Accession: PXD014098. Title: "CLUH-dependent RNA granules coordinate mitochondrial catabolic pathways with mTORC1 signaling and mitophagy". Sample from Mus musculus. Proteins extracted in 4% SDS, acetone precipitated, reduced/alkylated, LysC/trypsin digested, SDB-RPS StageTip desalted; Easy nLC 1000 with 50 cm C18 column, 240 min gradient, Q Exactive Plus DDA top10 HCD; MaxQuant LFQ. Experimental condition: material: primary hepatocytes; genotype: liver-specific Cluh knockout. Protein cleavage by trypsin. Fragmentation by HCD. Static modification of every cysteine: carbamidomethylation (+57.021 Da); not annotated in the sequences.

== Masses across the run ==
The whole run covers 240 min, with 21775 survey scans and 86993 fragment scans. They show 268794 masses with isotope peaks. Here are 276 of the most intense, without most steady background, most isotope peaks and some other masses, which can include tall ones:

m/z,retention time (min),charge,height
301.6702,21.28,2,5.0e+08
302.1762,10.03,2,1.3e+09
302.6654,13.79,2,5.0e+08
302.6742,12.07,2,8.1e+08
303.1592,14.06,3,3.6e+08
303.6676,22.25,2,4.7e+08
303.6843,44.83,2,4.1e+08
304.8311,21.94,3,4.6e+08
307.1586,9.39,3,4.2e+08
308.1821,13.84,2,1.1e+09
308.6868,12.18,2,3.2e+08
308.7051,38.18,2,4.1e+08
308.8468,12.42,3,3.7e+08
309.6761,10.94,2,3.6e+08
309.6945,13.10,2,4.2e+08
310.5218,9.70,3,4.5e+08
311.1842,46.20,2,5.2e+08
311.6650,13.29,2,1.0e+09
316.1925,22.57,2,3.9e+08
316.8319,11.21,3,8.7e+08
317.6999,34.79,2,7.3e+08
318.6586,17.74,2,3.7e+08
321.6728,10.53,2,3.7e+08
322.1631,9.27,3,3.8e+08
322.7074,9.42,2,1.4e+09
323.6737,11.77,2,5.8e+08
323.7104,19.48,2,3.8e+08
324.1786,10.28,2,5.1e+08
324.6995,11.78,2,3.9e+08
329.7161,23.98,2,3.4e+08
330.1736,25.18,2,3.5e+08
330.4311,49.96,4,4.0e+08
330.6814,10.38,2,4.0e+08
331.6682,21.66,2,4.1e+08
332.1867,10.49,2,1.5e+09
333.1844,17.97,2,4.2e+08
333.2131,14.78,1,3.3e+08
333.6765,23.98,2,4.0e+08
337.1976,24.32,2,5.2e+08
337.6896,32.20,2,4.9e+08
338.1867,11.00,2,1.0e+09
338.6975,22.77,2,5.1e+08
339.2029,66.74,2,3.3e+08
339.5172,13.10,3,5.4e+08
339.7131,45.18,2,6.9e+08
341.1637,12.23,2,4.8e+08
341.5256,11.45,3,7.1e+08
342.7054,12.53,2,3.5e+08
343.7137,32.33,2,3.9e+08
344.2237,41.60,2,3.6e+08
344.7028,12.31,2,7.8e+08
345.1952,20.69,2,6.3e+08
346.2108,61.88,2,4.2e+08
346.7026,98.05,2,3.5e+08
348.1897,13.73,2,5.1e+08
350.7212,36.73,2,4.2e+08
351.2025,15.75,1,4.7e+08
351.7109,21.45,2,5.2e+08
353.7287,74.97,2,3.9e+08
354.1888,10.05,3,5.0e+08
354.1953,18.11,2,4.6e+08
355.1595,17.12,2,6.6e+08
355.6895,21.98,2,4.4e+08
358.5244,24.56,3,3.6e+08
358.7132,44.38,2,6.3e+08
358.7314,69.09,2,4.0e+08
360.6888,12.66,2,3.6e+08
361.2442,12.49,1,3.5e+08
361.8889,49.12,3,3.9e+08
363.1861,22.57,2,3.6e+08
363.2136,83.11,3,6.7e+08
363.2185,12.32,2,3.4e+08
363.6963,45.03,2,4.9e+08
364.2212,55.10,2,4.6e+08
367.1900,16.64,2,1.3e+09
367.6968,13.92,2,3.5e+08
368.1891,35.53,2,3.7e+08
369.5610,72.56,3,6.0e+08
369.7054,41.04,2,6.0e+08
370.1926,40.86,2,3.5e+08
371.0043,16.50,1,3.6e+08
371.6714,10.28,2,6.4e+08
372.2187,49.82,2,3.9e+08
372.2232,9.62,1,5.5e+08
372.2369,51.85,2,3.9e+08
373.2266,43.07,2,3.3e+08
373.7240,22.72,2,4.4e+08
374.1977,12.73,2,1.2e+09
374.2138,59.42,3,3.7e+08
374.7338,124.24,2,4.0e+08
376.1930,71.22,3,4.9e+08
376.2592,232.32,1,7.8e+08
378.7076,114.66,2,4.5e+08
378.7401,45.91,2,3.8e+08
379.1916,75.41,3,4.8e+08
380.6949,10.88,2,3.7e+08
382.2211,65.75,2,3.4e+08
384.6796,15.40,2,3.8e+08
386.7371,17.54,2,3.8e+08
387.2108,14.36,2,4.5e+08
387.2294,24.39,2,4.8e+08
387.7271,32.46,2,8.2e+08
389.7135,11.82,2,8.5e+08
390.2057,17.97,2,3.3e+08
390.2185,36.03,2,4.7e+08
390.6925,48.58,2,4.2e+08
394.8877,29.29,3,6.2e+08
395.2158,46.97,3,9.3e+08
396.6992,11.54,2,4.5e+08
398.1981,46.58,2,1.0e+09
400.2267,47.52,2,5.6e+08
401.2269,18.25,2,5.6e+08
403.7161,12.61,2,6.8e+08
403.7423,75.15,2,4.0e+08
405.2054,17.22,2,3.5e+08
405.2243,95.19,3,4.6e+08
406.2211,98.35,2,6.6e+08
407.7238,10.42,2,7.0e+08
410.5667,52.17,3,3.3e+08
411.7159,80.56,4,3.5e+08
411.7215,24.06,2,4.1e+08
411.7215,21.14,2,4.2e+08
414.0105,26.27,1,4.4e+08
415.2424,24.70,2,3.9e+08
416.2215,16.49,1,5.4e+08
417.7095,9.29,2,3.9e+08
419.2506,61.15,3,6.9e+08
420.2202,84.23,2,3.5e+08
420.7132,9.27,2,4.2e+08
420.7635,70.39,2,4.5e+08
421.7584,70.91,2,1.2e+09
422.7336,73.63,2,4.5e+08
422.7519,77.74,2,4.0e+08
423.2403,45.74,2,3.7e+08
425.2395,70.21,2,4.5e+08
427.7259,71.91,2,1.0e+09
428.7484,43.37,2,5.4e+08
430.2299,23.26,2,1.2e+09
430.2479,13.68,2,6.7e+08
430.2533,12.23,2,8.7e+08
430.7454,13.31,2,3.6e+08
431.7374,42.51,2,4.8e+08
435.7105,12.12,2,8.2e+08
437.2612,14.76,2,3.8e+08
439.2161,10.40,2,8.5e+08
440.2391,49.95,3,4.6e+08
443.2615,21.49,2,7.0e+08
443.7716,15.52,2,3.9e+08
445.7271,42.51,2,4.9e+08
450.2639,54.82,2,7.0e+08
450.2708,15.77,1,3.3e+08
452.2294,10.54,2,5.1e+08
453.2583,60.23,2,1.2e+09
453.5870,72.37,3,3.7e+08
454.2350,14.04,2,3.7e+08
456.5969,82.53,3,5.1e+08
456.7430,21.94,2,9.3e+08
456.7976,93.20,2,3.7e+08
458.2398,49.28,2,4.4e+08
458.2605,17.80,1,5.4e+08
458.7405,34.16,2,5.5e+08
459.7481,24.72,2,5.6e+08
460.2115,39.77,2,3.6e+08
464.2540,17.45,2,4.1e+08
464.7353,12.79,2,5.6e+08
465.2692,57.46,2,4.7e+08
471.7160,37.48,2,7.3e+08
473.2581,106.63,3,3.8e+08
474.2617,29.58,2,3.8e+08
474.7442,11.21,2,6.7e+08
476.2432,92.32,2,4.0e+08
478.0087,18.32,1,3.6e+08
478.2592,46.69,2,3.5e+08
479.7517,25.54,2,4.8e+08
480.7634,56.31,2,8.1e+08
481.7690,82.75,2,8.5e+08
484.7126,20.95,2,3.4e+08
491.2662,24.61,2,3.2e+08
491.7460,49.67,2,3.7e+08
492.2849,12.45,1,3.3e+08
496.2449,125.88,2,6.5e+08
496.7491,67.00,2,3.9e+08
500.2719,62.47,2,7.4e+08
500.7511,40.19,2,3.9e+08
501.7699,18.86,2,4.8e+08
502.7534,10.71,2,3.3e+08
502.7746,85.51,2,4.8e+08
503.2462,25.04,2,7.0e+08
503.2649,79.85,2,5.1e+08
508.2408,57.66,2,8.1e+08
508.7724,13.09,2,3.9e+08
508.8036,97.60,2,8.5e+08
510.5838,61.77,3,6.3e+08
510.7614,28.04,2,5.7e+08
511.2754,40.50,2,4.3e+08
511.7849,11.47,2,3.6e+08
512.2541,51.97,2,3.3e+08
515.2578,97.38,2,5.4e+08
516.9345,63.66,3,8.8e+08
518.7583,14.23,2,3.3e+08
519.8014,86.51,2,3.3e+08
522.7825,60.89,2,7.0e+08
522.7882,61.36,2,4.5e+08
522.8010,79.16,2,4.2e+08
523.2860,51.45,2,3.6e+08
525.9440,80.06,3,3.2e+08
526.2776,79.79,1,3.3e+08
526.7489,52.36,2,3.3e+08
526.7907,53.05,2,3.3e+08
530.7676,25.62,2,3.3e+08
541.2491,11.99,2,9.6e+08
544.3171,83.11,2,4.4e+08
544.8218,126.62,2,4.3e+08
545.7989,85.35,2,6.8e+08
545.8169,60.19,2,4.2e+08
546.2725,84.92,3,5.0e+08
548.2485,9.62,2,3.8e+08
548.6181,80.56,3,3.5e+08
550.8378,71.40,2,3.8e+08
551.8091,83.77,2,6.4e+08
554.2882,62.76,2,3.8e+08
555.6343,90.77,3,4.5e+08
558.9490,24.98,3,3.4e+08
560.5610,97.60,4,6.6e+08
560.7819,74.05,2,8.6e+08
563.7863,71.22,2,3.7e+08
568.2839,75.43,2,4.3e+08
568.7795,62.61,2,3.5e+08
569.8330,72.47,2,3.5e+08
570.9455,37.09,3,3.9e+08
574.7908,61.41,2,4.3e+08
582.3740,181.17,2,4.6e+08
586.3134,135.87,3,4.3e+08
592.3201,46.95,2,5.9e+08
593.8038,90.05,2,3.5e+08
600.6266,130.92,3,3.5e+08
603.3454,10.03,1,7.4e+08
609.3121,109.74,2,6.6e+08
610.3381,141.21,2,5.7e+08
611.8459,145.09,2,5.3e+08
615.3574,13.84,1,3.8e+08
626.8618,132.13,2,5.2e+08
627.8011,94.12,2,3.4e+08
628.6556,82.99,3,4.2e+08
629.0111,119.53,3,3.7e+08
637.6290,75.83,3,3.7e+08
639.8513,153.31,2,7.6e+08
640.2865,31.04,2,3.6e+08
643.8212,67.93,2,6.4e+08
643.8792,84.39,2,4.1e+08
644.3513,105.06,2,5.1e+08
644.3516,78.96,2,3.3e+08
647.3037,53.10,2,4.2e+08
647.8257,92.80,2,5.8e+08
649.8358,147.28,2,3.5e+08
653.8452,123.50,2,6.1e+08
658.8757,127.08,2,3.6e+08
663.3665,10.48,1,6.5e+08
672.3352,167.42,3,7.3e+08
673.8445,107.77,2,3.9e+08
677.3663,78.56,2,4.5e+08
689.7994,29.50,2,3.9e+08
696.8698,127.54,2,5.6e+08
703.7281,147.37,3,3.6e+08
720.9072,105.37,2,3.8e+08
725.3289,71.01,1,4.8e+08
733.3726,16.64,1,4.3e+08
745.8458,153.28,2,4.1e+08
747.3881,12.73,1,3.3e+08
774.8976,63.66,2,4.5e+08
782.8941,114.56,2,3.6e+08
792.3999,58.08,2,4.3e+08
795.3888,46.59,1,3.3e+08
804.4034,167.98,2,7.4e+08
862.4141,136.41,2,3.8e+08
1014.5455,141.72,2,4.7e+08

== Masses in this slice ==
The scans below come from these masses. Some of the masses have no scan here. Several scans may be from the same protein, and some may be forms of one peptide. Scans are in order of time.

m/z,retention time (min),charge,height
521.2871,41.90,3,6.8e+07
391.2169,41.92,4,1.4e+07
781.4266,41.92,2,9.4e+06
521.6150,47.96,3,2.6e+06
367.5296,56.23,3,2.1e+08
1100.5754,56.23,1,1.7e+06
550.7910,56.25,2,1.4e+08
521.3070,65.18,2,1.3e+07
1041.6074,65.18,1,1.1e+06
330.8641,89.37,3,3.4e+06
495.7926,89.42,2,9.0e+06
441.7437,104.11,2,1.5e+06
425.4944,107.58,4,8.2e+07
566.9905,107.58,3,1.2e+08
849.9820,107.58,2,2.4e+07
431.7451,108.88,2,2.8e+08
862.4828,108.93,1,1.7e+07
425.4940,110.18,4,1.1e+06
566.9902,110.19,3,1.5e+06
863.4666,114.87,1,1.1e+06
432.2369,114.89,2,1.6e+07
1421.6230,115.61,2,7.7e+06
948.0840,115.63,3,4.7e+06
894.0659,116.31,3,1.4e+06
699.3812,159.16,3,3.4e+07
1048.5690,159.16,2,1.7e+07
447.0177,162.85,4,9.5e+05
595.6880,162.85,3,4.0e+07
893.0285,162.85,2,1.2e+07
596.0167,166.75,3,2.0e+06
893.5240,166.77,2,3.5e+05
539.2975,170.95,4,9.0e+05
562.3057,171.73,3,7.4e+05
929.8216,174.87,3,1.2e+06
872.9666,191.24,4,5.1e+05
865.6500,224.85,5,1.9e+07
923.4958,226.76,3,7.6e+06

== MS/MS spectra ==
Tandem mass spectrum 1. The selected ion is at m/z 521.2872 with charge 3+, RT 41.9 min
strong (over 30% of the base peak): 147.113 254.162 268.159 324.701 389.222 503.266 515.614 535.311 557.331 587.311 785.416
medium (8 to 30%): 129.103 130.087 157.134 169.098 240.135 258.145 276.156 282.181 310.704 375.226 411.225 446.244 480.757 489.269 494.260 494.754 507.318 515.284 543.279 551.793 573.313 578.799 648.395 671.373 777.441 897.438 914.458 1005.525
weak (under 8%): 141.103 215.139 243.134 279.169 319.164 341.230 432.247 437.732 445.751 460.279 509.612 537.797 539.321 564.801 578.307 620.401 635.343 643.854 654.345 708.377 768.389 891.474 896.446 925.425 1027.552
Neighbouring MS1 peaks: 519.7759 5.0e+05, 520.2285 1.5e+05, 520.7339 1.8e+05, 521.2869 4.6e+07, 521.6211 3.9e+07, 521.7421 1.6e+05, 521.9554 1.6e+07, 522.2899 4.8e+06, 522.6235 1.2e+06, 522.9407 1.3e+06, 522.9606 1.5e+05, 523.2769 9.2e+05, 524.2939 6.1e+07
Peptide call: AIRGHLENNPALEK (almost certain)
Labelled peaks:
y1	147.113
y2	276.156
y4	460.279
y5	557.331
y5^2+	279.169
y6	671.373
y7	785.416
y8	914.458
y9	1027.552
b3	341.230
b5	535.311
b5^2+	268.159
b6	648.395
b6^2+	324.701
b7	777.441
b7^2+	389.222
b8	891.474
b8^2+	446.244
b9	1005.525
b9^2+	503.266
b10^2+	551.793
b11^2+	587.311
b12^2+	643.854
b13^2+	708.377
y1-H2O	129.103
y1-NH3	130.087
y2-H2O	258.145
y5-H2O	539.321
y6-NH3	654.345
y7-NH3	768.389
y8-H2O	896.446
y8-NH3	897.438
b8-NH3^2+	437.732
b9-H2O^2+	494.260
b9-NH3^2+	494.754
b10-NH3^2+	543.279
b11-H2O^2+	578.307
b11-NH3^2+	578.799
b12-NH3^2+	635.343
a2	157.134
a5	507.318
a6	620.401
prec-H2O^3+	515.284
prec-NH3^3+	515.614
internal-PA-CO	141.103
internal-PA	169.098
internal-LE-CO	215.139
internal-LE	243.134
internal-PAL	282.181
internal-PALE	411.225

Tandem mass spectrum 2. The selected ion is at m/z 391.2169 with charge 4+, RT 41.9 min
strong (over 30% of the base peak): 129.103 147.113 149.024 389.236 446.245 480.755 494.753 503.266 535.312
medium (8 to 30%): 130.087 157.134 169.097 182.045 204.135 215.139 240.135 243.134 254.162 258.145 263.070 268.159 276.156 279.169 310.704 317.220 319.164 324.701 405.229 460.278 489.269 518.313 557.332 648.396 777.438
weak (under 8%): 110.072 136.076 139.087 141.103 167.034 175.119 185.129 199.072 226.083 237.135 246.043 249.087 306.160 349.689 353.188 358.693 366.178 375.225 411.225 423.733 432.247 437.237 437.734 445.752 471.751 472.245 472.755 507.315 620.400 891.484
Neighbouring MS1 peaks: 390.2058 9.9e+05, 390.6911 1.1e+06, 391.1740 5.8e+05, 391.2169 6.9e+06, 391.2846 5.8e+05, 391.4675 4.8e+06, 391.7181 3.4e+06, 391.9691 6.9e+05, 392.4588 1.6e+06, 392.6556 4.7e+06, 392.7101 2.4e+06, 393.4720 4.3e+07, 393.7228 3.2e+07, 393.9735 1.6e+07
The same neutral mass as scan 1, at another charge and at about the same time. Recurring here: that scan's b8, b8^2+, b9^2+, y1, y2, y4, y5 and y5^2+.
Peptide call: AIRGHLENNPALEK (almost certain)
Labelled peaks:
y1	147.113
y2	276.156
y3	389.236
y4	460.278
y5	557.332
y5^2+	279.169
y11^4+	306.160
b2	185.129
b5	535.312
b5^2+	268.159
b6	648.396
b6^2+	324.701
b7	777.438
b8	891.484
b8^2+	446.245
b9^2+	503.266
y1-H2O	129.103
y1-NH3	130.087
y2-H2O	258.145
b8-H2O^2+	437.237
b8-NH3^2+	437.734
b9-NH3^2+	494.753
a2	157.134
a5	507.315
a6	620.400
internal-PA-CO	141.103
internal-PA	169.097
internal-LE-CO	215.139
internal-LE	243.134
internal-PALE	411.225
immonium H	110.072

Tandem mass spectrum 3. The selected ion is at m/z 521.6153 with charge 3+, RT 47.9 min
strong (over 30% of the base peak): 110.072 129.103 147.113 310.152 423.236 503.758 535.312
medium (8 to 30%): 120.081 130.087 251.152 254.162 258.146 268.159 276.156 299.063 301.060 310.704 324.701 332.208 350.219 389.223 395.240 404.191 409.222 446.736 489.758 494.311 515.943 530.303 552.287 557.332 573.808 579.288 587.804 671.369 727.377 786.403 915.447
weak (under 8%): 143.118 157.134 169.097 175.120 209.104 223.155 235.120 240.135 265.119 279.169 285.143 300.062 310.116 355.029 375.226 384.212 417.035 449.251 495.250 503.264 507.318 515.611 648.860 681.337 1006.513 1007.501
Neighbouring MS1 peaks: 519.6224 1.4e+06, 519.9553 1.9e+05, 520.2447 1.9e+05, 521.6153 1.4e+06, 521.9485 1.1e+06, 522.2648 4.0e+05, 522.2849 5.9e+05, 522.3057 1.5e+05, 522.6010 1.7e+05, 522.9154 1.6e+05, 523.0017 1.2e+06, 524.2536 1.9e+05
Against scan 1, the neutral mass is about 0.98 Da heavier. Shared peaks include scan 1's b5^2+, b6^2+, b7^2+, y1, y2, y5, y5^2+ and y6. Shifted by that mass, divided by the ion's charge: that scan's b8^2+ to 446.736, b9 to 1006.513, b9^2+ to 503.758, b10^2+ to 552.287, b11^2+ to 587.804.
Peptide call: AIRGHLEN(deam)NPALEK (highly likely)
Labelled peaks:
y1	147.113
y2	276.156
y5	557.332
y5^2+	279.169
y6	671.369
y7	786.403
y8	915.447
b5	535.312
b5^2+	268.159
b6^2+	324.701
b7^2+	389.223
b8^2+	446.736
b9	1006.513
b9^2+	503.758
b10^2+	552.287
b11^2+	587.804
y1-H2O	129.103
y1-NH3	130.087
y2-H2O	258.146
b9-NH3^2+	495.250
b11-NH3^2+	579.288
a2	157.134
a5	507.318
prec-H2O^3+	515.611
prec-NH3^3+	515.943
internal-PA	169.097
internal-HL-CO	223.155
internal-HL	251.152
immonium H	110.072

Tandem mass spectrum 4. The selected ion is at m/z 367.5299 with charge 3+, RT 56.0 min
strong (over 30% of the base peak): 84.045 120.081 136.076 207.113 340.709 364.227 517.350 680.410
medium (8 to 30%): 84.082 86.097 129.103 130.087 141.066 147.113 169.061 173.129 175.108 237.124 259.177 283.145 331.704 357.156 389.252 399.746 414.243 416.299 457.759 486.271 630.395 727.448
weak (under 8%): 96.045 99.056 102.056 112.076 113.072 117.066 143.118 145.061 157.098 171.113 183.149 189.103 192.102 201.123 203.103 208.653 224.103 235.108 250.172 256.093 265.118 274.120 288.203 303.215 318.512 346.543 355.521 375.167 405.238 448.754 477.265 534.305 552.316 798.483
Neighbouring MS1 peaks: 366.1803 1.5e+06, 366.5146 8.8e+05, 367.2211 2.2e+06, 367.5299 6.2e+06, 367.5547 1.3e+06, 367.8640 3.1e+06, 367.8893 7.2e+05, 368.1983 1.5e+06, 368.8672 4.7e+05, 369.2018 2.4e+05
Peptide call: EGSFYTLRK (almost certain)
Labelled peaks:
y1	147.113
y2	303.215
y3	416.299
y3^2+	208.653
y4	517.350
y4^2+	259.177
y5	680.410
y5^2+	340.709
y6^2+	414.243
y7^2+	457.759
y8^2+	486.271
y1-H2O	129.103
y1-NH3	130.087
y4-H2O^2+	250.172
y5-H2O^2+	331.704
y6-H2O^2+	405.238
y7-H2O^2+	448.754
y8-H2O^2+	477.265
b2-H2O	169.061
b3-H2O	256.093
a1	102.056
internal-GS-CO	117.066
internal-GS	145.061
internal-SF-CO	207.113
internal-SF	235.108
internal-YT-CO	237.124
internal-YT	265.118
internal-YTLR	534.305
immonium E-H2O	84.045
immonium K-NH3	84.082
immonium L/I	86.097
immonium F	120.081
immonium Y	136.076

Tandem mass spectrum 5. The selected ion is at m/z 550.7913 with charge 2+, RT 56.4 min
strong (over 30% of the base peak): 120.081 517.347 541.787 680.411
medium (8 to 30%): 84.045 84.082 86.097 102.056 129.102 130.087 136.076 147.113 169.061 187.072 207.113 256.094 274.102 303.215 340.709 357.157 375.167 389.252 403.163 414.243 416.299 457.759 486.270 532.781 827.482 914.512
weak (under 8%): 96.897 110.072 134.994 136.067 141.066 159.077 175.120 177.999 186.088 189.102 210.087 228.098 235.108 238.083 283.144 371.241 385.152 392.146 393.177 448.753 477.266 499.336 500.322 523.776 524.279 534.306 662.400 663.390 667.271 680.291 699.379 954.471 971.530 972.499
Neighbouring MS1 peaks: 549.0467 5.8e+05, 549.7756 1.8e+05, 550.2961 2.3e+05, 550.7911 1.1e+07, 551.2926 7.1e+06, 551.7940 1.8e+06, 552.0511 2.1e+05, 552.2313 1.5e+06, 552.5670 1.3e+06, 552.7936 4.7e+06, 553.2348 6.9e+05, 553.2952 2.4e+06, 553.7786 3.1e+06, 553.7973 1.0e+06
The same neutral mass as scan 4, at another charge and at about the same time. Recurring here: scan 4's y2, y3, y4, y5, y5^2+, y6^2+, y7^2+ and y8^2+.
Peptide call: EGSFYTLRK (almost certain)
Labelled peaks:
y1	147.113
y2	303.215
y3	416.299
y4	517.347
y5	680.411
y5^2+	340.709
y6	827.482
y6^2+	414.243
y7	914.512
y7^2+	457.759
y8	971.530
y8^2+	486.270
b2	187.072
b3	274.102
b8	954.471
y1-H2O	129.102
y1-NH3	130.087
y4-H2O	499.336
y4-NH3	500.322
y5-H2O	662.400
y5-NH3	663.390
y7-H2O^2+	448.753
y8-H2O^2+	477.266
b2-H2O	169.061
b3-H2O	256.094
b4-H2O	403.163
b6-H2O	667.271
a1	102.056
a2	159.077
prec-H2O^2+	541.787
internal-SF-CO	207.113
internal-SF	235.108
internal-TLR	371.241
internal-YTLR	534.306
immonium E-H2O	84.045
immonium K-NH3	84.082
immonium L/I	86.097
immonium F	120.081
immonium Y	136.076

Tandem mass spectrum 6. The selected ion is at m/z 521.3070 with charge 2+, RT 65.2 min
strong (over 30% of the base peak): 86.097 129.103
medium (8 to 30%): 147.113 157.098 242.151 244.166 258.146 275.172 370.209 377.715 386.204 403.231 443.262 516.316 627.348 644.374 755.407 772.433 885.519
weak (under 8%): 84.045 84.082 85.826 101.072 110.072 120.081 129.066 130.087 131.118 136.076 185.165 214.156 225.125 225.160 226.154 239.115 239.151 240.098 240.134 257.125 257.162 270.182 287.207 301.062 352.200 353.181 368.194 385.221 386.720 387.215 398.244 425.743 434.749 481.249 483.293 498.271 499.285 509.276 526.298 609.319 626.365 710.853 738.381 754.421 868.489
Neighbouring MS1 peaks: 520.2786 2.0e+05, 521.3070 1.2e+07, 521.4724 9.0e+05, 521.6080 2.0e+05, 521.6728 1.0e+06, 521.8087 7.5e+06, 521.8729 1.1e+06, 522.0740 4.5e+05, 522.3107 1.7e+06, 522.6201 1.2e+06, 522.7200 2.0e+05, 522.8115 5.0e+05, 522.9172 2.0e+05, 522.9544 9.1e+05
Peptide call: GVIQQLQQK (almost certain)
Labelled peaks:
y1	147.113
y2	275.172
y3	403.231
y4	516.316
y5	644.374
y6	772.433
y6^2+	386.720
y7	885.519
y7^2+	443.262
b2	157.098
b3	270.182
b4	398.244
b5	526.298
y1-NH3	130.087
y2-H2O	257.162
y2-NH3	258.146
y3-H2O	385.221
y3-NH3	386.204
y4-NH3	499.285
y5-NH3	627.348
y6-NH3	755.407
y7-NH3	868.489
y7-NH3^2+	434.749
b5-NH3	509.276
a2	129.103
internal-IQ-CO	214.156
internal-IQ	242.151
internal-QQ	257.125
internal-IQQ	370.209
internal-IQQL	483.293
internal-QQLQ	498.271
immonium Q-NH3	84.045
immonium K-NH3	84.082
immonium L/I	86.097
immonium Q	101.072

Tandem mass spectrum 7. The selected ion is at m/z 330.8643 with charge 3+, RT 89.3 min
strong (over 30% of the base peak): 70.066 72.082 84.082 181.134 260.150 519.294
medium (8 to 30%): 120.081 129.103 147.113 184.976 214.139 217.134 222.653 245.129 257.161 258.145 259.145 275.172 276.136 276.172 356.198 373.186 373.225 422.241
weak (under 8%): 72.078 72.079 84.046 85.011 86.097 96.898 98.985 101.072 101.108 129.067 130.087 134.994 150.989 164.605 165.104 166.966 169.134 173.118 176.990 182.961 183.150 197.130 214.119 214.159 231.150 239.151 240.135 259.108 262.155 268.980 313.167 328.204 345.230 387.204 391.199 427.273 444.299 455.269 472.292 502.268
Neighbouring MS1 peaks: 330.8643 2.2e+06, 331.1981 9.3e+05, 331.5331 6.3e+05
Peptide call: KFPVPFQK (almost certain)
Labelled peaks:
y1	147.113
y2	275.172
y3	422.241
y4	519.294
y4^2+	260.150
b2	276.172
b3	373.225
b4	472.292
y1-H2O	129.103
y1-NH3	130.087
y2-H2O	257.161
y2-NH3	258.145
y4-NH3	502.268
b2-NH3	259.145
b3-NH3	356.198
b4-NH3	455.269
a1	101.108
a3	345.230
a4	444.299
internal-PV-CO	169.134
internal-PV	197.130
internal-FP-CO	217.134
internal-FP	245.129
internal-FQ	276.136
internal-PFQ	373.186
immonium P	70.066
immonium V	72.082
immonium Q-NH3	84.046
immonium K-NH3	84.082
immonium Q	101.072
immonium F	120.081

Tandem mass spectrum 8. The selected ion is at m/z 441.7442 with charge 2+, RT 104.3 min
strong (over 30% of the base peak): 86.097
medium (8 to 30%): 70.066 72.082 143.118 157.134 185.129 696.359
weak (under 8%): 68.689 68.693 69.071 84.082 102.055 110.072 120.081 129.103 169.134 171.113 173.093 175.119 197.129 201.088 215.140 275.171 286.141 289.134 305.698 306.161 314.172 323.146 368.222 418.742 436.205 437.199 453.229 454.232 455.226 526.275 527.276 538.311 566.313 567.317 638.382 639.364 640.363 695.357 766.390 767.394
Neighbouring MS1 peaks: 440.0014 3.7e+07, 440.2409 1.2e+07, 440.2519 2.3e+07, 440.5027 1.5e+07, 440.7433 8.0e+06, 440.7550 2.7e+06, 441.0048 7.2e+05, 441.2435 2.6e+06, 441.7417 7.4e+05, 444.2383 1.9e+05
Peptide call: unknown

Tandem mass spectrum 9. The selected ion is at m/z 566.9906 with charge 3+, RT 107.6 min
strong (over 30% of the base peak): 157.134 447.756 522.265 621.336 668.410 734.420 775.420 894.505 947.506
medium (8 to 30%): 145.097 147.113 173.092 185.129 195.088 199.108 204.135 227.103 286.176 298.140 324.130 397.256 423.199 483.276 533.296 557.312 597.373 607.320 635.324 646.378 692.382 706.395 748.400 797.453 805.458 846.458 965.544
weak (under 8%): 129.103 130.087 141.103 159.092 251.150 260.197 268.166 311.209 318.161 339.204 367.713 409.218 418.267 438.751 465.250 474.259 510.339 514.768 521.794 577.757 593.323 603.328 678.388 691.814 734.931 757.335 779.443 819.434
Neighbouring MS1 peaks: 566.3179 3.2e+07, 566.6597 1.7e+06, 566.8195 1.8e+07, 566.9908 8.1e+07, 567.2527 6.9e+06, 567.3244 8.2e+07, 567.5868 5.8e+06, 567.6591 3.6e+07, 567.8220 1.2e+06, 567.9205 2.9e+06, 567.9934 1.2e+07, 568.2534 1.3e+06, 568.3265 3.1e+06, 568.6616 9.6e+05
Peptide call: GHEVVVIAPEASIHIK (almost certain)
Labelled peaks:
y1	147.113
y2	260.197
y3	397.256
y4	510.339
y5	597.373
y6	668.410
y7	797.453
y8	894.505
y8^2+	447.756
y9	965.544
y9^2+	483.276
b2	195.088
b3	324.130
b4	423.199
b5	522.265
b6	621.336
b7	734.420
b7^2+	367.713
b8	805.458
y1-H2O	129.103
y1-NH3	130.087
y7-H2O	779.443
y8-H2O^2+	438.751
b6-H2O	603.328
internal-IA-CO	157.134
internal-IA	185.129
internal-PE-CO	199.108
internal-PE	227.103
internal-IH	251.150
internal-APE	298.140
internal-ASIH	409.218
internal-HEVV	465.250

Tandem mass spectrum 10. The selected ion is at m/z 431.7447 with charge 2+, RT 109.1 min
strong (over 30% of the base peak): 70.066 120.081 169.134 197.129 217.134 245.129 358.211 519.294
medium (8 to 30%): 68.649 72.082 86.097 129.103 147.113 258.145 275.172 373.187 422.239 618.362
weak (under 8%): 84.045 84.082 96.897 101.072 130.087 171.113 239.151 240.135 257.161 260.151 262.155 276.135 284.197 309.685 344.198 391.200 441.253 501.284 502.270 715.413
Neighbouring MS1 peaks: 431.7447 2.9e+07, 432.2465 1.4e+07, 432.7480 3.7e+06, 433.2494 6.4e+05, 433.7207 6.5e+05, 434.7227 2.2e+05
Against scan 7, this peptide measures about 128.10 Da lighter. Shared peaks include scan 7's y1, y2, y3, y4 and y4^2+. Moved by the same mass: that scan's b3 to 245.129 (b2 here), b4 to 344.198 (b3 here).
Peptide call: FPVPFQK (almost certain)
Labelled peaks:
y1	147.113
y2	275.172
y3	422.239
y4	519.294
y4^2+	260.151
y5	618.362
y5^2+	309.685
y6	715.413
y6^2+	358.211
b2	245.129
b3	344.198
b4	441.253
y1-H2O	129.103
y1-NH3	130.087
y2-H2O	257.161
y2-NH3	258.145
y4-H2O	501.284
y4-NH3	502.270
a2	217.134
internal-PV-CO	169.134
internal-PV	197.129
internal-FQ	276.135
internal-PFQ	373.187
immonium P	70.066
immonium V	72.082
immonium Q-NH3	84.045
immonium K-NH3	84.082
immonium Q	101.072
immonium F	120.081

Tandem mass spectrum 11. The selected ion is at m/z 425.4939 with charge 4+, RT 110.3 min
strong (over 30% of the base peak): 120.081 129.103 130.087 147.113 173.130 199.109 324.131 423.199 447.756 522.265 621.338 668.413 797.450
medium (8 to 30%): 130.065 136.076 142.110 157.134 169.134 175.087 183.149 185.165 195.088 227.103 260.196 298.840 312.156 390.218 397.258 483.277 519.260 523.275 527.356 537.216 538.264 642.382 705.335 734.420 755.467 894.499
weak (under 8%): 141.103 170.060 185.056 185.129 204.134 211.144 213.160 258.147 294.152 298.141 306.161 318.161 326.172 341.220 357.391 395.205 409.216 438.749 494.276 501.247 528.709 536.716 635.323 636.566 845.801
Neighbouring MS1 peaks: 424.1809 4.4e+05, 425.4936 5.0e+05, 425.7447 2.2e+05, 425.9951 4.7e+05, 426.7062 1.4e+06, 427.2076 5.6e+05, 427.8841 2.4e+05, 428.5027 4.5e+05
Same neutral mass as scan 9, at another charge, but 3 min later. Shared peaks include scan 9's y1, y2, y3, y6, y7, y8, y8^2+ and y9^2+.
Peptide call: GHEVVVIAPEASIHIK (almost certain)
Labelled peaks:
y1	147.113
y2	260.196
y3	397.258
y6	668.413
y7	797.450
y8	894.499
y8^2+	447.756
y8^3+	298.840
y9^2+	483.277
b2	195.088
b3	324.131
b4	423.199
b5	522.265
b6	621.338
b7	734.420
y1-H2O	129.103
y1-NH3	130.087
y7-H2O^2+	390.218
y8-H2O^2+	438.749
a4	395.205
a5	494.276
internal-IA-CO	157.134
internal-IA	185.129
internal-VI-CO	185.165
internal-PE-CO	199.109
internal-VI	213.160
internal-PE	227.103
internal-APE	298.141

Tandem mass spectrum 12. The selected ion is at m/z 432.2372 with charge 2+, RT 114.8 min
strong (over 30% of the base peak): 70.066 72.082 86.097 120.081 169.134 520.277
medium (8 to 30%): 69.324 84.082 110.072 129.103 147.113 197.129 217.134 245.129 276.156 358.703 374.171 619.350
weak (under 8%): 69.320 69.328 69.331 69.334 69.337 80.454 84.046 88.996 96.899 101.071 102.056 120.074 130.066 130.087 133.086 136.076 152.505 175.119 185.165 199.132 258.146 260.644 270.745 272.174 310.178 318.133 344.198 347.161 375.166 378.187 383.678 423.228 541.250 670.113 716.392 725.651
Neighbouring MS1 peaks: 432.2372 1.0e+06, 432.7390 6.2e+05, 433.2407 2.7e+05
Compared with scan 10, the neutral mass is about 0.98 Da heavier. Recurring here: that scan's b2, b3 and y1. Shifted by that mass, divided by the ion's charge: that scan's y2 to 276.156, y3 to 423.228, y4 to 520.277, y4^2+ to 260.644, y5 to 619.350.
Peptide call: FPVPFQ(deam)K (almost certain)
Labelled peaks:
y1	147.113
y2	276.156
y3	423.228
y4	520.277
y4^2+	260.644
y5	619.350
y5^2+	310.178
y6	716.392
y6^2+	358.703
b2	245.129
b3	344.198
y1-H2O	129.103
y1-NH3	130.087
y2-H2O	258.146
a2	217.134
internal-PV-CO	169.134
internal-PV	197.129
internal-PFQ(deam)	374.171
immonium P	70.066
immonium V	72.082
immonium K-NH3	84.082
immonium F	120.081

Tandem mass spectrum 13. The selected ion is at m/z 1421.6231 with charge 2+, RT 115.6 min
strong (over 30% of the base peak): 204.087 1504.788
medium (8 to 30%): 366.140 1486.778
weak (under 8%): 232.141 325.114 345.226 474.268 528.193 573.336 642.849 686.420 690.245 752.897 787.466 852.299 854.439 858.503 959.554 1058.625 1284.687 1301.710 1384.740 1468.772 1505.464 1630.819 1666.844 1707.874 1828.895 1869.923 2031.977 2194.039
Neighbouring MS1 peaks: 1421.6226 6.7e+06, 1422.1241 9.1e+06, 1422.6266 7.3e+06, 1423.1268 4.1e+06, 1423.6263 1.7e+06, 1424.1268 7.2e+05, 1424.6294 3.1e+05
Peptide call: EN(HexNAc2Hex7)VTATLVELGR (highly likely)
Labelled peaks:
y2	232.141
y3	345.226
y4	474.268
y5	573.336
y6	686.420
y7	787.466
y8	858.503
y9	959.554
y10	1058.625
ox HexNAc	204.087
ox HexHexNAc	366.140
ox Hex2HexNAc	528.193
Y1^2+	752.897
Y2^2+	854.439
Y0	1301.710
Y1	1504.788
Y2	1707.874
Y3	1869.923
Y4	2031.977
Y5	2194.039

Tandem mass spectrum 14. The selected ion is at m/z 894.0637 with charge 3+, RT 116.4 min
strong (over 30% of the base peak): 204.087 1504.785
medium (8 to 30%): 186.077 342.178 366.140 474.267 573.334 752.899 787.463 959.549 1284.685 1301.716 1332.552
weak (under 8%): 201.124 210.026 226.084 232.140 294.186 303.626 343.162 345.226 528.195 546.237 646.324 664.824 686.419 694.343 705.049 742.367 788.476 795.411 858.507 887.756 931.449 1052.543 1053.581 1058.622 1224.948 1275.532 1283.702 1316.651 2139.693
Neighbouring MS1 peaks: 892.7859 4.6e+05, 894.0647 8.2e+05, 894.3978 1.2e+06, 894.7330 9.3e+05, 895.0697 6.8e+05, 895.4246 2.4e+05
Peptide call: EN(HexNAc2Hex6)VTATLVELGR (highly likely)
Labelled peaks:
y2	232.140
y3	345.226
y4	474.267
y5	573.334
y6	686.419
y7	787.463
y8	858.507
y9	959.549
y10	1058.622
b3	343.162
b2-H2O	226.084
ox HexNAc-H2O	186.077
ox HexNAc	204.087
ox HexHexNAc	366.140
ox Hex2HexNAc	528.195
Y1^2+	752.899
Y0	1301.716
Y1	1504.785
internal-VT	201.124

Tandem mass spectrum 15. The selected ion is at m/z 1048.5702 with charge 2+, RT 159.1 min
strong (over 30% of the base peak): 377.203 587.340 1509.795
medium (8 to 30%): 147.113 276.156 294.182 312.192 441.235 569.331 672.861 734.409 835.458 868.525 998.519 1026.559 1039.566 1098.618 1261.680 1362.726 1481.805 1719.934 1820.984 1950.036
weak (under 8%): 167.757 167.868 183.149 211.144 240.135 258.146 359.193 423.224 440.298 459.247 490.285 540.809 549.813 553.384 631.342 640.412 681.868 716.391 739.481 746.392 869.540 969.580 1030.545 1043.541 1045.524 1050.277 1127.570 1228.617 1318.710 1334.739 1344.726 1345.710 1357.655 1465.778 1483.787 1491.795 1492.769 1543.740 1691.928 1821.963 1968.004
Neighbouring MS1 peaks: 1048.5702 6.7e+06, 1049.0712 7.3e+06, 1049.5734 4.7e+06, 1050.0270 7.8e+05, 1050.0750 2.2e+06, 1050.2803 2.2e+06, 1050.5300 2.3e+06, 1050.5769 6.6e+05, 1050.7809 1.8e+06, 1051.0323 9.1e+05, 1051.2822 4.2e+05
Peptide call: RVLALSVETEYTFPLTEK (almost certain)
Labelled peaks:
y1	147.113
y2	276.156
y3	377.203
y4	490.285
y5	587.340
y6	734.409
y7	835.458
y8	998.519
y9	1127.570
y10	1228.617
y11	1357.655
b4	440.298
b5	553.384
b6	640.412
b7	739.481
b8	868.525
b9	969.580
b10	1098.618
b10^2+	549.813
b11	1261.680
b11^2+	631.342
b12	1362.726
b12^2+	681.868
b13	1509.795
b15	1719.934
b16	1820.984
b17	1950.036
y2-H2O	258.146
y3-H2O	359.193
y5-H2O	569.331
y6-H2O	716.391
b10-H2O^2+	540.809
b12-H2O	1344.726
b12-NH3	1345.710
b12-H2O^2+	672.861
b13-H2O	1491.795
b13-NH3	1492.769
b13-H2O^2+	746.392
a12	1334.739
a13	1481.805
a15	1691.928
prec-H2O^2+	1039.566
internal-PL-CO	183.149
internal-PL	211.144
internal-PLT-H2O	294.182
internal-PLT	312.192
internal-PLTE	441.235

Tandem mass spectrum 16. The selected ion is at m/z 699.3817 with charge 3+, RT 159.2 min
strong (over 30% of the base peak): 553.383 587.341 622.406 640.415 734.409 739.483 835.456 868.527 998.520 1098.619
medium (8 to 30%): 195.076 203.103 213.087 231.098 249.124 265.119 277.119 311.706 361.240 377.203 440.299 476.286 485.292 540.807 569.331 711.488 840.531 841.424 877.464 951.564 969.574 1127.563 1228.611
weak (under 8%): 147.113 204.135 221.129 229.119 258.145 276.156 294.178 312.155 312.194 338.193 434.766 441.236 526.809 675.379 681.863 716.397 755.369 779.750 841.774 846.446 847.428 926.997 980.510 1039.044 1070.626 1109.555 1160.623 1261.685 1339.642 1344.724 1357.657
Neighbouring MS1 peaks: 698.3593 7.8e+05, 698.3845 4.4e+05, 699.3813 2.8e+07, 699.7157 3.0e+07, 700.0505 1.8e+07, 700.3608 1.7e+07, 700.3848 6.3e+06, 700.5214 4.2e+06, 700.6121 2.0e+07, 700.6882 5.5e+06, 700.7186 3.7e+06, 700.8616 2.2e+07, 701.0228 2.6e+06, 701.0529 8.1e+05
The same neutral mass as scan 15, in a different charge state and at about the same time. The peaks in common include scan 15's y3, y5, y6, y7, y8, y9, y10 and y11.
Peptide call: RVLALSVETEYTFPLTEK (almost certain)
Labelled peaks:
y1	147.113
y2	276.156
y3	377.203
y5	587.341
y6	734.409
y7	835.456
y8	998.520
y9	1127.563
y10	1228.611
y11	1357.657
b4	440.299
b5	553.383
b6	640.415
b7	739.483
b8	868.527
b8^2+	434.766
b9	969.574
b9^2+	485.292
b10	1098.619
b11	1261.685
b12^2+	681.863
y2-H2O	258.145
y5-H2O	569.331
y6-H2O	716.397
y8-H2O	980.510
y9-H2O	1109.555
y11-H2O	1339.642
b6-H2O	622.406
b6-H2O^2+	311.706
b7-H2O^2+	361.240
b9-H2O	951.564
b9-H2O^2+	476.286
b10-H2O^2+	540.807
b12-H2O	1344.724
a7	711.488
a8	840.531
a10	1070.626
internal-ET-CO	203.103
internal-ET-H2O	213.087
internal-TF-CO	221.129
internal-VE	229.119
internal-ET	231.098
internal-TF	249.124
internal-YT	265.119
internal-PLT	312.194
internal-PLTE	441.236

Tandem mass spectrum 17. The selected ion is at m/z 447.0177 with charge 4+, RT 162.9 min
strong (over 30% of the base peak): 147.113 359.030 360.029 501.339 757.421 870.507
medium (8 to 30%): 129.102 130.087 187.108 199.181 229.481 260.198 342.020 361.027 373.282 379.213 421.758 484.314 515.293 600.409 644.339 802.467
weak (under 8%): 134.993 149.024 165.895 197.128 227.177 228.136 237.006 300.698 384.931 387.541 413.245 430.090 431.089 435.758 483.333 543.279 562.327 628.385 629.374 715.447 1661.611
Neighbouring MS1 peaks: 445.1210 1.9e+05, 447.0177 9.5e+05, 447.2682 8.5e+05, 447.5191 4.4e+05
Peptide call: ISRGTIEILSDVQLIK (almost certain)
Labelled peaks:
y1	147.113
y2	260.198
y3	373.282
y4	501.339
y5	600.409
y6	715.447
y7	802.467
b5	515.293
b6	628.385
b7	757.421
b7^2+	379.213
b8	870.507
b8^2+	435.758
y1-H2O	129.102
y1-NH3	130.087
y4-H2O	483.333
y4-NH3	484.314
internal-IL-CO	199.181
internal-IL	227.177
internal-VQ	228.136

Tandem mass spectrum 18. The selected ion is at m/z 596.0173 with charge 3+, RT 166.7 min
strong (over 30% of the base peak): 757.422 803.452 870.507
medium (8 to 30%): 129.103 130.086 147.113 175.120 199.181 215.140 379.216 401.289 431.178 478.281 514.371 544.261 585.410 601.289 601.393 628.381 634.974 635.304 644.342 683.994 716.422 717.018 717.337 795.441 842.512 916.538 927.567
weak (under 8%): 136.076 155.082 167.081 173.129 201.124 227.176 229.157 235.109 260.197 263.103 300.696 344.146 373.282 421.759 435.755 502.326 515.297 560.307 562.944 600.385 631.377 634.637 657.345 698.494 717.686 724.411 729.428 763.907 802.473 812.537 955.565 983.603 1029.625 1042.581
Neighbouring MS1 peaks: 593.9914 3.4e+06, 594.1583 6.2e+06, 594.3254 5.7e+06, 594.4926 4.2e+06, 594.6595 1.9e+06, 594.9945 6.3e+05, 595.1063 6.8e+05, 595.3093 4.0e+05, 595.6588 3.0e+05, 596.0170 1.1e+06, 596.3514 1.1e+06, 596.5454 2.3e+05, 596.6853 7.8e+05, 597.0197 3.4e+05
Relative to scan 17, the neutral mass is about 0.99 Da heavier. Shared peaks include scan 17's b6, b7, b7^2+, b8, b8^2+, y1, y2 and y3. Moved by the same mass: that scan's y4 to 502.326, y5 to 601.393, y6 to 716.422, y7 to 803.452.
Peptide call: ISRGTIEILSDVQ(deam)LIK (almost certain)
Labelled peaks:
y1	147.113
y2	260.197
y3	373.282
y4	502.326
y5	601.393
y6	716.422
y7	803.452
y8	916.538
y9	1029.625
b2	201.124
b5	515.297
b6	628.381
b7	757.422
b7^2+	379.216
b8	870.507
b8^2+	435.755
y1-H2O	129.103
y1-NH3	130.086
a2	173.129
a6	600.385
a7	729.428
a8	842.512
internal-IL-CO	199.181
internal-TI	215.140
internal-IL	227.176
internal-DVQ(deam)	344.146
internal-SDVQ(deam)	431.178

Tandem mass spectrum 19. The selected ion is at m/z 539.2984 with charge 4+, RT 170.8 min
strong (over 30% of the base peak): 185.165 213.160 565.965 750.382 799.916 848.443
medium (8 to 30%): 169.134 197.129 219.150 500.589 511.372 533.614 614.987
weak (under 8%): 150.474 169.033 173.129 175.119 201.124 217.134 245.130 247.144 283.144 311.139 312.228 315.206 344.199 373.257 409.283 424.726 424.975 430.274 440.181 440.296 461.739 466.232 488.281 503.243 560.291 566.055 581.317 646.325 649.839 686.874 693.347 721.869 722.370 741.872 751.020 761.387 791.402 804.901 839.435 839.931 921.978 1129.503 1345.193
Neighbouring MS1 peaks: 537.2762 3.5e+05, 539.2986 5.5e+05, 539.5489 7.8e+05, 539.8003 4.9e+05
Peptide call: VLVFPVGGSHWLSMRDVVR (almost certain)
Labelled peaks:
y1	175.119
y3	373.257
y4	488.281
y9^2+	581.317
y10^2+	649.839
y12^2+	721.869
y13^2+	750.382
y13^3+	500.589
y14^2+	799.916
y14^3+	533.614
y15^2+	848.443
y15^3+	565.965
y16^2+	921.978
y16^3+	614.987
b2	213.160
b3	312.228
y13-NH3^2+	741.872
y14-NH3^2+	791.402
y15-H2O^2+	839.435
y15-NH3^2+	839.931
a2	185.165
internal-PV-CO	169.134
internal-LS-CO	173.129
internal-PV	197.129
internal-LS	201.124
internal-FP-CO	217.134
internal-VF-CO	219.150
internal-FP	245.130
internal-VF	247.144
internal-VFP	344.199
y12^2+ isotope	722.370

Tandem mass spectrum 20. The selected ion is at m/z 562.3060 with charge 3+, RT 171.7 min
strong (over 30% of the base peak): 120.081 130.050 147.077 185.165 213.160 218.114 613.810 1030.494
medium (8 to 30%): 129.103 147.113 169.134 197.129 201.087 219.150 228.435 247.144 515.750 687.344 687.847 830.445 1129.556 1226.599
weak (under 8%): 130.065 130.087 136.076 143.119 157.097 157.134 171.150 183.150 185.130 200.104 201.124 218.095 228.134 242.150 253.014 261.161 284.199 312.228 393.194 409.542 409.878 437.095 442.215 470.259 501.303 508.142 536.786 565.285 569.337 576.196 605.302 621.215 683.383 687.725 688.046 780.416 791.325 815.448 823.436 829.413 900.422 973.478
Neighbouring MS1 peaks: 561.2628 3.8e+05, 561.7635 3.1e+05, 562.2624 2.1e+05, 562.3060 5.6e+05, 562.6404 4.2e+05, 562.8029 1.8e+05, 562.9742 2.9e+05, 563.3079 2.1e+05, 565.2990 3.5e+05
Relative to scan 19, this peptide measures about 469.27 Da lighter. The peaks in common include scan 19's b2 and b3. Moved by the same mass, divided by the ion's charge: scan 19's y13^2+ to 515.750 (y9^2+ here), y14^2+ to 565.285 (y10^2+ here), y15^2+ to 613.810 (y11^2+ here), y16^2+ to 687.344 (y12^2+ here).
Peptide call: VLVFPVGGSHWLSMR (almost certain)
Labelled peaks:
y3	393.194
y6	829.413
y8	973.478
y9	1030.494
y9^2+	515.750
y10	1129.556
y10^2+	565.285
y11	1226.599
y11^2+	613.810
y12^2+	687.344
b2	213.160
b3	312.228
y11-NH3^2+	605.302
a2	185.165
internal-VG-CO	129.103
internal-VG	157.097
internal-PV-CO	169.134
internal-PV	197.129
internal-LS	201.124
internal-VF-CO	219.150
internal-VF	247.144
immonium F	120.081
y12^2+ isotope	687.847

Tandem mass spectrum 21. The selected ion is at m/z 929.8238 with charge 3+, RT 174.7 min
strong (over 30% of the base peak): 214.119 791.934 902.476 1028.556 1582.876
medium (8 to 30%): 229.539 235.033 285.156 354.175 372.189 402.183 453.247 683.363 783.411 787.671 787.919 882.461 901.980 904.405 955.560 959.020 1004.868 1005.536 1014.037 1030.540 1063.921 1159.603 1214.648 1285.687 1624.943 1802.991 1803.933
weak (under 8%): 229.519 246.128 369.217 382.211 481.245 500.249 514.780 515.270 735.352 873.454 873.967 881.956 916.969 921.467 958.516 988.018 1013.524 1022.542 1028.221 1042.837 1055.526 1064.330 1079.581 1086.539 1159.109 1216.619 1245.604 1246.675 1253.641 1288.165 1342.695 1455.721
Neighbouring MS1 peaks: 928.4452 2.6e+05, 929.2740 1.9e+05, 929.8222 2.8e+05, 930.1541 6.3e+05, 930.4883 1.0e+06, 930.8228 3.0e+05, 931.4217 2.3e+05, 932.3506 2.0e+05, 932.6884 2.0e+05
Peptide call: NVASVCLQIGYPTVASVPHSIINGYK (almost certain)
Labelled peaks:
y4	481.245
y9	1028.556
y9^2+	514.780
y11	1214.648
y12	1285.687
y15	1582.876
y15^2+	791.934
y16^2+	873.454
y17^2+	901.980
y18^2+	958.516
y19^2+	1022.542
y21^2+	1159.109
b2	214.119
b3	285.156
b4	372.189
y15-NH3^2+	783.411
y19-H2O^2+	1013.524
y19-NH3^2+	1014.037
b4-H2O	354.175
b5-H2O	453.247
internal-PTVA	369.217
internal-CLQ	402.183
y17^2+ isotope	902.476

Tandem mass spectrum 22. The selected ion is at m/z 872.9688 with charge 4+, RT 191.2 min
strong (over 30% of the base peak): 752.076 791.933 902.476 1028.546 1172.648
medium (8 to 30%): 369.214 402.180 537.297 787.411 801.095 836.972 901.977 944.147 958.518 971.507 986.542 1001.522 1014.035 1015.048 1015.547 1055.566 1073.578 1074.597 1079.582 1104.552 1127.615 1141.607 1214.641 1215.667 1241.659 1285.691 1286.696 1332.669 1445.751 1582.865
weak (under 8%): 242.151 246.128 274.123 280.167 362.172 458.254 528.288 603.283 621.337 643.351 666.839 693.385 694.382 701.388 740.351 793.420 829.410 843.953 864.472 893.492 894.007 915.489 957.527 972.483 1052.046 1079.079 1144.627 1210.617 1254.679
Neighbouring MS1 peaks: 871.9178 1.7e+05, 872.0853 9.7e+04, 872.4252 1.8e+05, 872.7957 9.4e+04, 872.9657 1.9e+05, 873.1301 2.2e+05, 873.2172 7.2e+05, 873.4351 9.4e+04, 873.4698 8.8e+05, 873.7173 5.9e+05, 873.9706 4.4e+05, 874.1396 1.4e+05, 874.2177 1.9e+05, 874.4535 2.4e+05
Compared with scan 21, this peptide measures about 701.40 Da heavier. Recurring here: that scan's y9, y11, y12, y15, y15^2+, y17^2+ and y18^2+. Moved by the same mass: that scan's b3 to 986.542 (b9 here), b4 to 1073.578 (b10 here).
Peptide call: FLEGVRNVASVCLQIGYPTVASVPHSIINGYK (highly likely)
Labelled peaks:
y9	1028.546
y10	1127.615
y11	1214.641
y12	1285.691
y12^2+	643.351
y15	1582.865
y15^2+	791.933
y15^3+	528.288
y17^2+	901.977
y18^2+	958.518
y20^2+	1079.079
b8	915.489
b8^2+	458.254
b9	986.542
b10	1073.578
b10^2+	537.297
b11	1172.648
b12	1332.669
b12^2+	666.839
b13	1445.751
b14^2+	787.411
b15^2+	843.953
y16-H2O^2+	864.472
y19-NH3^2+	1014.035
b10-H2O	1055.566
internal-LQ	242.151
internal-CL-CO	246.128
internal-CL	274.123
internal-YPT	362.172
internal-PTVA	369.214
internal-CLQ	402.180
y17^2+ isotope	902.476
y12 isotope	1286.696

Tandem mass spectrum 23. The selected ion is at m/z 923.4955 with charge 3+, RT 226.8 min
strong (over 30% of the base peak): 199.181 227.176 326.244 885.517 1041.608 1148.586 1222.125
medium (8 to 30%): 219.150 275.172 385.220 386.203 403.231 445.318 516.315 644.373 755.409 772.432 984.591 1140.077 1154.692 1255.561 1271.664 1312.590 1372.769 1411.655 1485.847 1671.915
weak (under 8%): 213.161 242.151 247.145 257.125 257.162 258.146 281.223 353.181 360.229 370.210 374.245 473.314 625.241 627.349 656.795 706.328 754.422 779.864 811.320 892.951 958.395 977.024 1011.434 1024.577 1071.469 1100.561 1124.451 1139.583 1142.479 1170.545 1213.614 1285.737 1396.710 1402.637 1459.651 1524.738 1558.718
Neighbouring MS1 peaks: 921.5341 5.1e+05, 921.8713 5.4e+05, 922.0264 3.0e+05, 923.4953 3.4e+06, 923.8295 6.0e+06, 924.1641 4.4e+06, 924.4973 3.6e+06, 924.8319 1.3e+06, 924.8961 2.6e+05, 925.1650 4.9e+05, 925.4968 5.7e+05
Against scan 6, the neutral mass is about 1726.87 Da heavier. Shared peaks include scan 6's y2, y3, y4, y5, y6 and y7.
Peptide call: LLVFPMDGSHWLSMLGVIQQLQQK (almost certain)
Labelled peaks:
y2	275.172
y3	403.231
y4	516.315
y5	644.373
y6	772.432
y7	885.517
y8	984.591
y9	1041.608
y10	1154.692
y11	1285.737
y12	1372.769
y13	1485.847
y14	1671.915
y17^2+	977.024
y20^2+	1148.586
y21^2+	1222.125
y22^2+	1271.664
b2	227.176
b3	326.244
b4	473.314
b12	1396.710
b16^2+	892.951
y2-H2O	257.162
y2-NH3	258.146
y3-H2O	385.220
y3-NH3	386.203
y5-NH3	627.349
y6-NH3	755.409
y9-NH3	1024.577
y20-H2O^2+	1139.583
y20-NH3^2+	1140.077
y21-NH3^2+	1213.614
a2	199.181
a4	445.318
internal-LV	213.161
internal-VF-CO	219.150
internal-IQ	242.151
internal-VF	247.145
internal-QQ	257.125
internal-LVF	360.229
internal-IQQ	370.210
internal-PMDGSH	625.241

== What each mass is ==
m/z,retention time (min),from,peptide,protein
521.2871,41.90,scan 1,AIRGHLENNPALEK,Rplp0
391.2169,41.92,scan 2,AIRGHLENNPALEK,Rplp0
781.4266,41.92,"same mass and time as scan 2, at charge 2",AIRGHLENNPALEK,Rplp0
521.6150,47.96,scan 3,AIRGHLEN(deam)NPALEK,Rplp0
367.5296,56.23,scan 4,EGSFYTLRK,Ugt1a1
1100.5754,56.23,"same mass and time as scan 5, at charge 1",EGSFYTLRK,Ugt1a1
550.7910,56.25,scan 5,EGSFYTLRK,Ugt1a1
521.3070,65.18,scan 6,GVIQQLQQK,Ugt1a1
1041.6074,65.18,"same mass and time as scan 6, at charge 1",GVIQQLQQK,Ugt1a1
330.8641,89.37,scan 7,KFPVPFQK,Ugt1a1
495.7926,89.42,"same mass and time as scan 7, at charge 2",KFPVPFQK,Ugt1a1
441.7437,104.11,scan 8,unknown,-
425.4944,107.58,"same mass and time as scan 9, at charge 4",GHEVVVIAPEASIHIK,Ugt1a1
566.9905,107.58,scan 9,GHEVVVIAPEASIHIK,Ugt1a1
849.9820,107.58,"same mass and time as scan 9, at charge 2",GHEVVVIAPEASIHIK,Ugt1a1
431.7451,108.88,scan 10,FPVPFQK,Ugt1a1
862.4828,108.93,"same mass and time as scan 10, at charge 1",FPVPFQK,Ugt1a1
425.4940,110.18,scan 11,GHEVVVIAPEASIHIK,Ugt1a1
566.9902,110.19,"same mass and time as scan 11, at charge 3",GHEVVVIAPEASIHIK,Ugt1a1
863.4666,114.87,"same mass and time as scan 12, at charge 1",FPVPFQ(deam)K,Ugt1a1
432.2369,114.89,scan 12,FPVPFQ(deam)K,Ugt1a1
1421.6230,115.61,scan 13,EN(HexNAc2Hex7)VTATLVELGR,Ugt1a1
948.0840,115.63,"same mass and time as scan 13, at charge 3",EN(HexNAc2Hex7)VTATLVELGR,Ugt1a1
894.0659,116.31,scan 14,EN(HexNAc2Hex6)VTATLVELGR,Ugt1a1
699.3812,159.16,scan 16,RVLALSVETEYTFPLTEK,Rplp0
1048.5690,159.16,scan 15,RVLALSVETEYTFPLTEK,Rplp0
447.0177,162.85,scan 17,ISRGTIEILSDVQLIK,Rplp0
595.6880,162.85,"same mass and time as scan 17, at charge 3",ISRGTIEILSDVQLIK,Rplp0
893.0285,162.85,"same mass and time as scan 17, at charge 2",ISRGTIEILSDVQLIK,Rplp0
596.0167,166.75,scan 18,ISRGTIEILSDVQ(deam)LIK,Rplp0
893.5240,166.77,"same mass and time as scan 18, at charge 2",ISRGTIEILSDVQ(deam)LIK,Rplp0
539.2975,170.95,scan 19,VLVFPVGGSHWLSMRDVVR,a variant or close relative of Ugt1a1
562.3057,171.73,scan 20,VLVFPVGGSHWLSMR,a variant or close relative of Ugt1a1
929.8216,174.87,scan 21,NVASVCLQIGYPTVASVPHSIINGYK,Rplp0
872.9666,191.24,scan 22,FLEGVRNVASVCLQIGYPTVASVPHSIINGYK,Rplp0
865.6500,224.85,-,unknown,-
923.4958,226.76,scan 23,LLVFPMDGSHWLSMLGVIQQLQQK,Ugt1a1

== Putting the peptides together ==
- Scans 1, 2, 3, 15, 16, 17, 18, 21 and 22: 5 peptides of Large ribosomal subunit protein uL10 (Rplp0, P14869). These scans cover residues 64-77, 147-162 and 215-264 of its 317 residues.
- Scans 4, 5, 6, 7, 9, 10, 11, 12, 13, 14, 19, 20 and 23: 9 peptides of UDP-glucuronosyltransferase 1A1 (Ugt1a1, Q63886) or of its close relatives.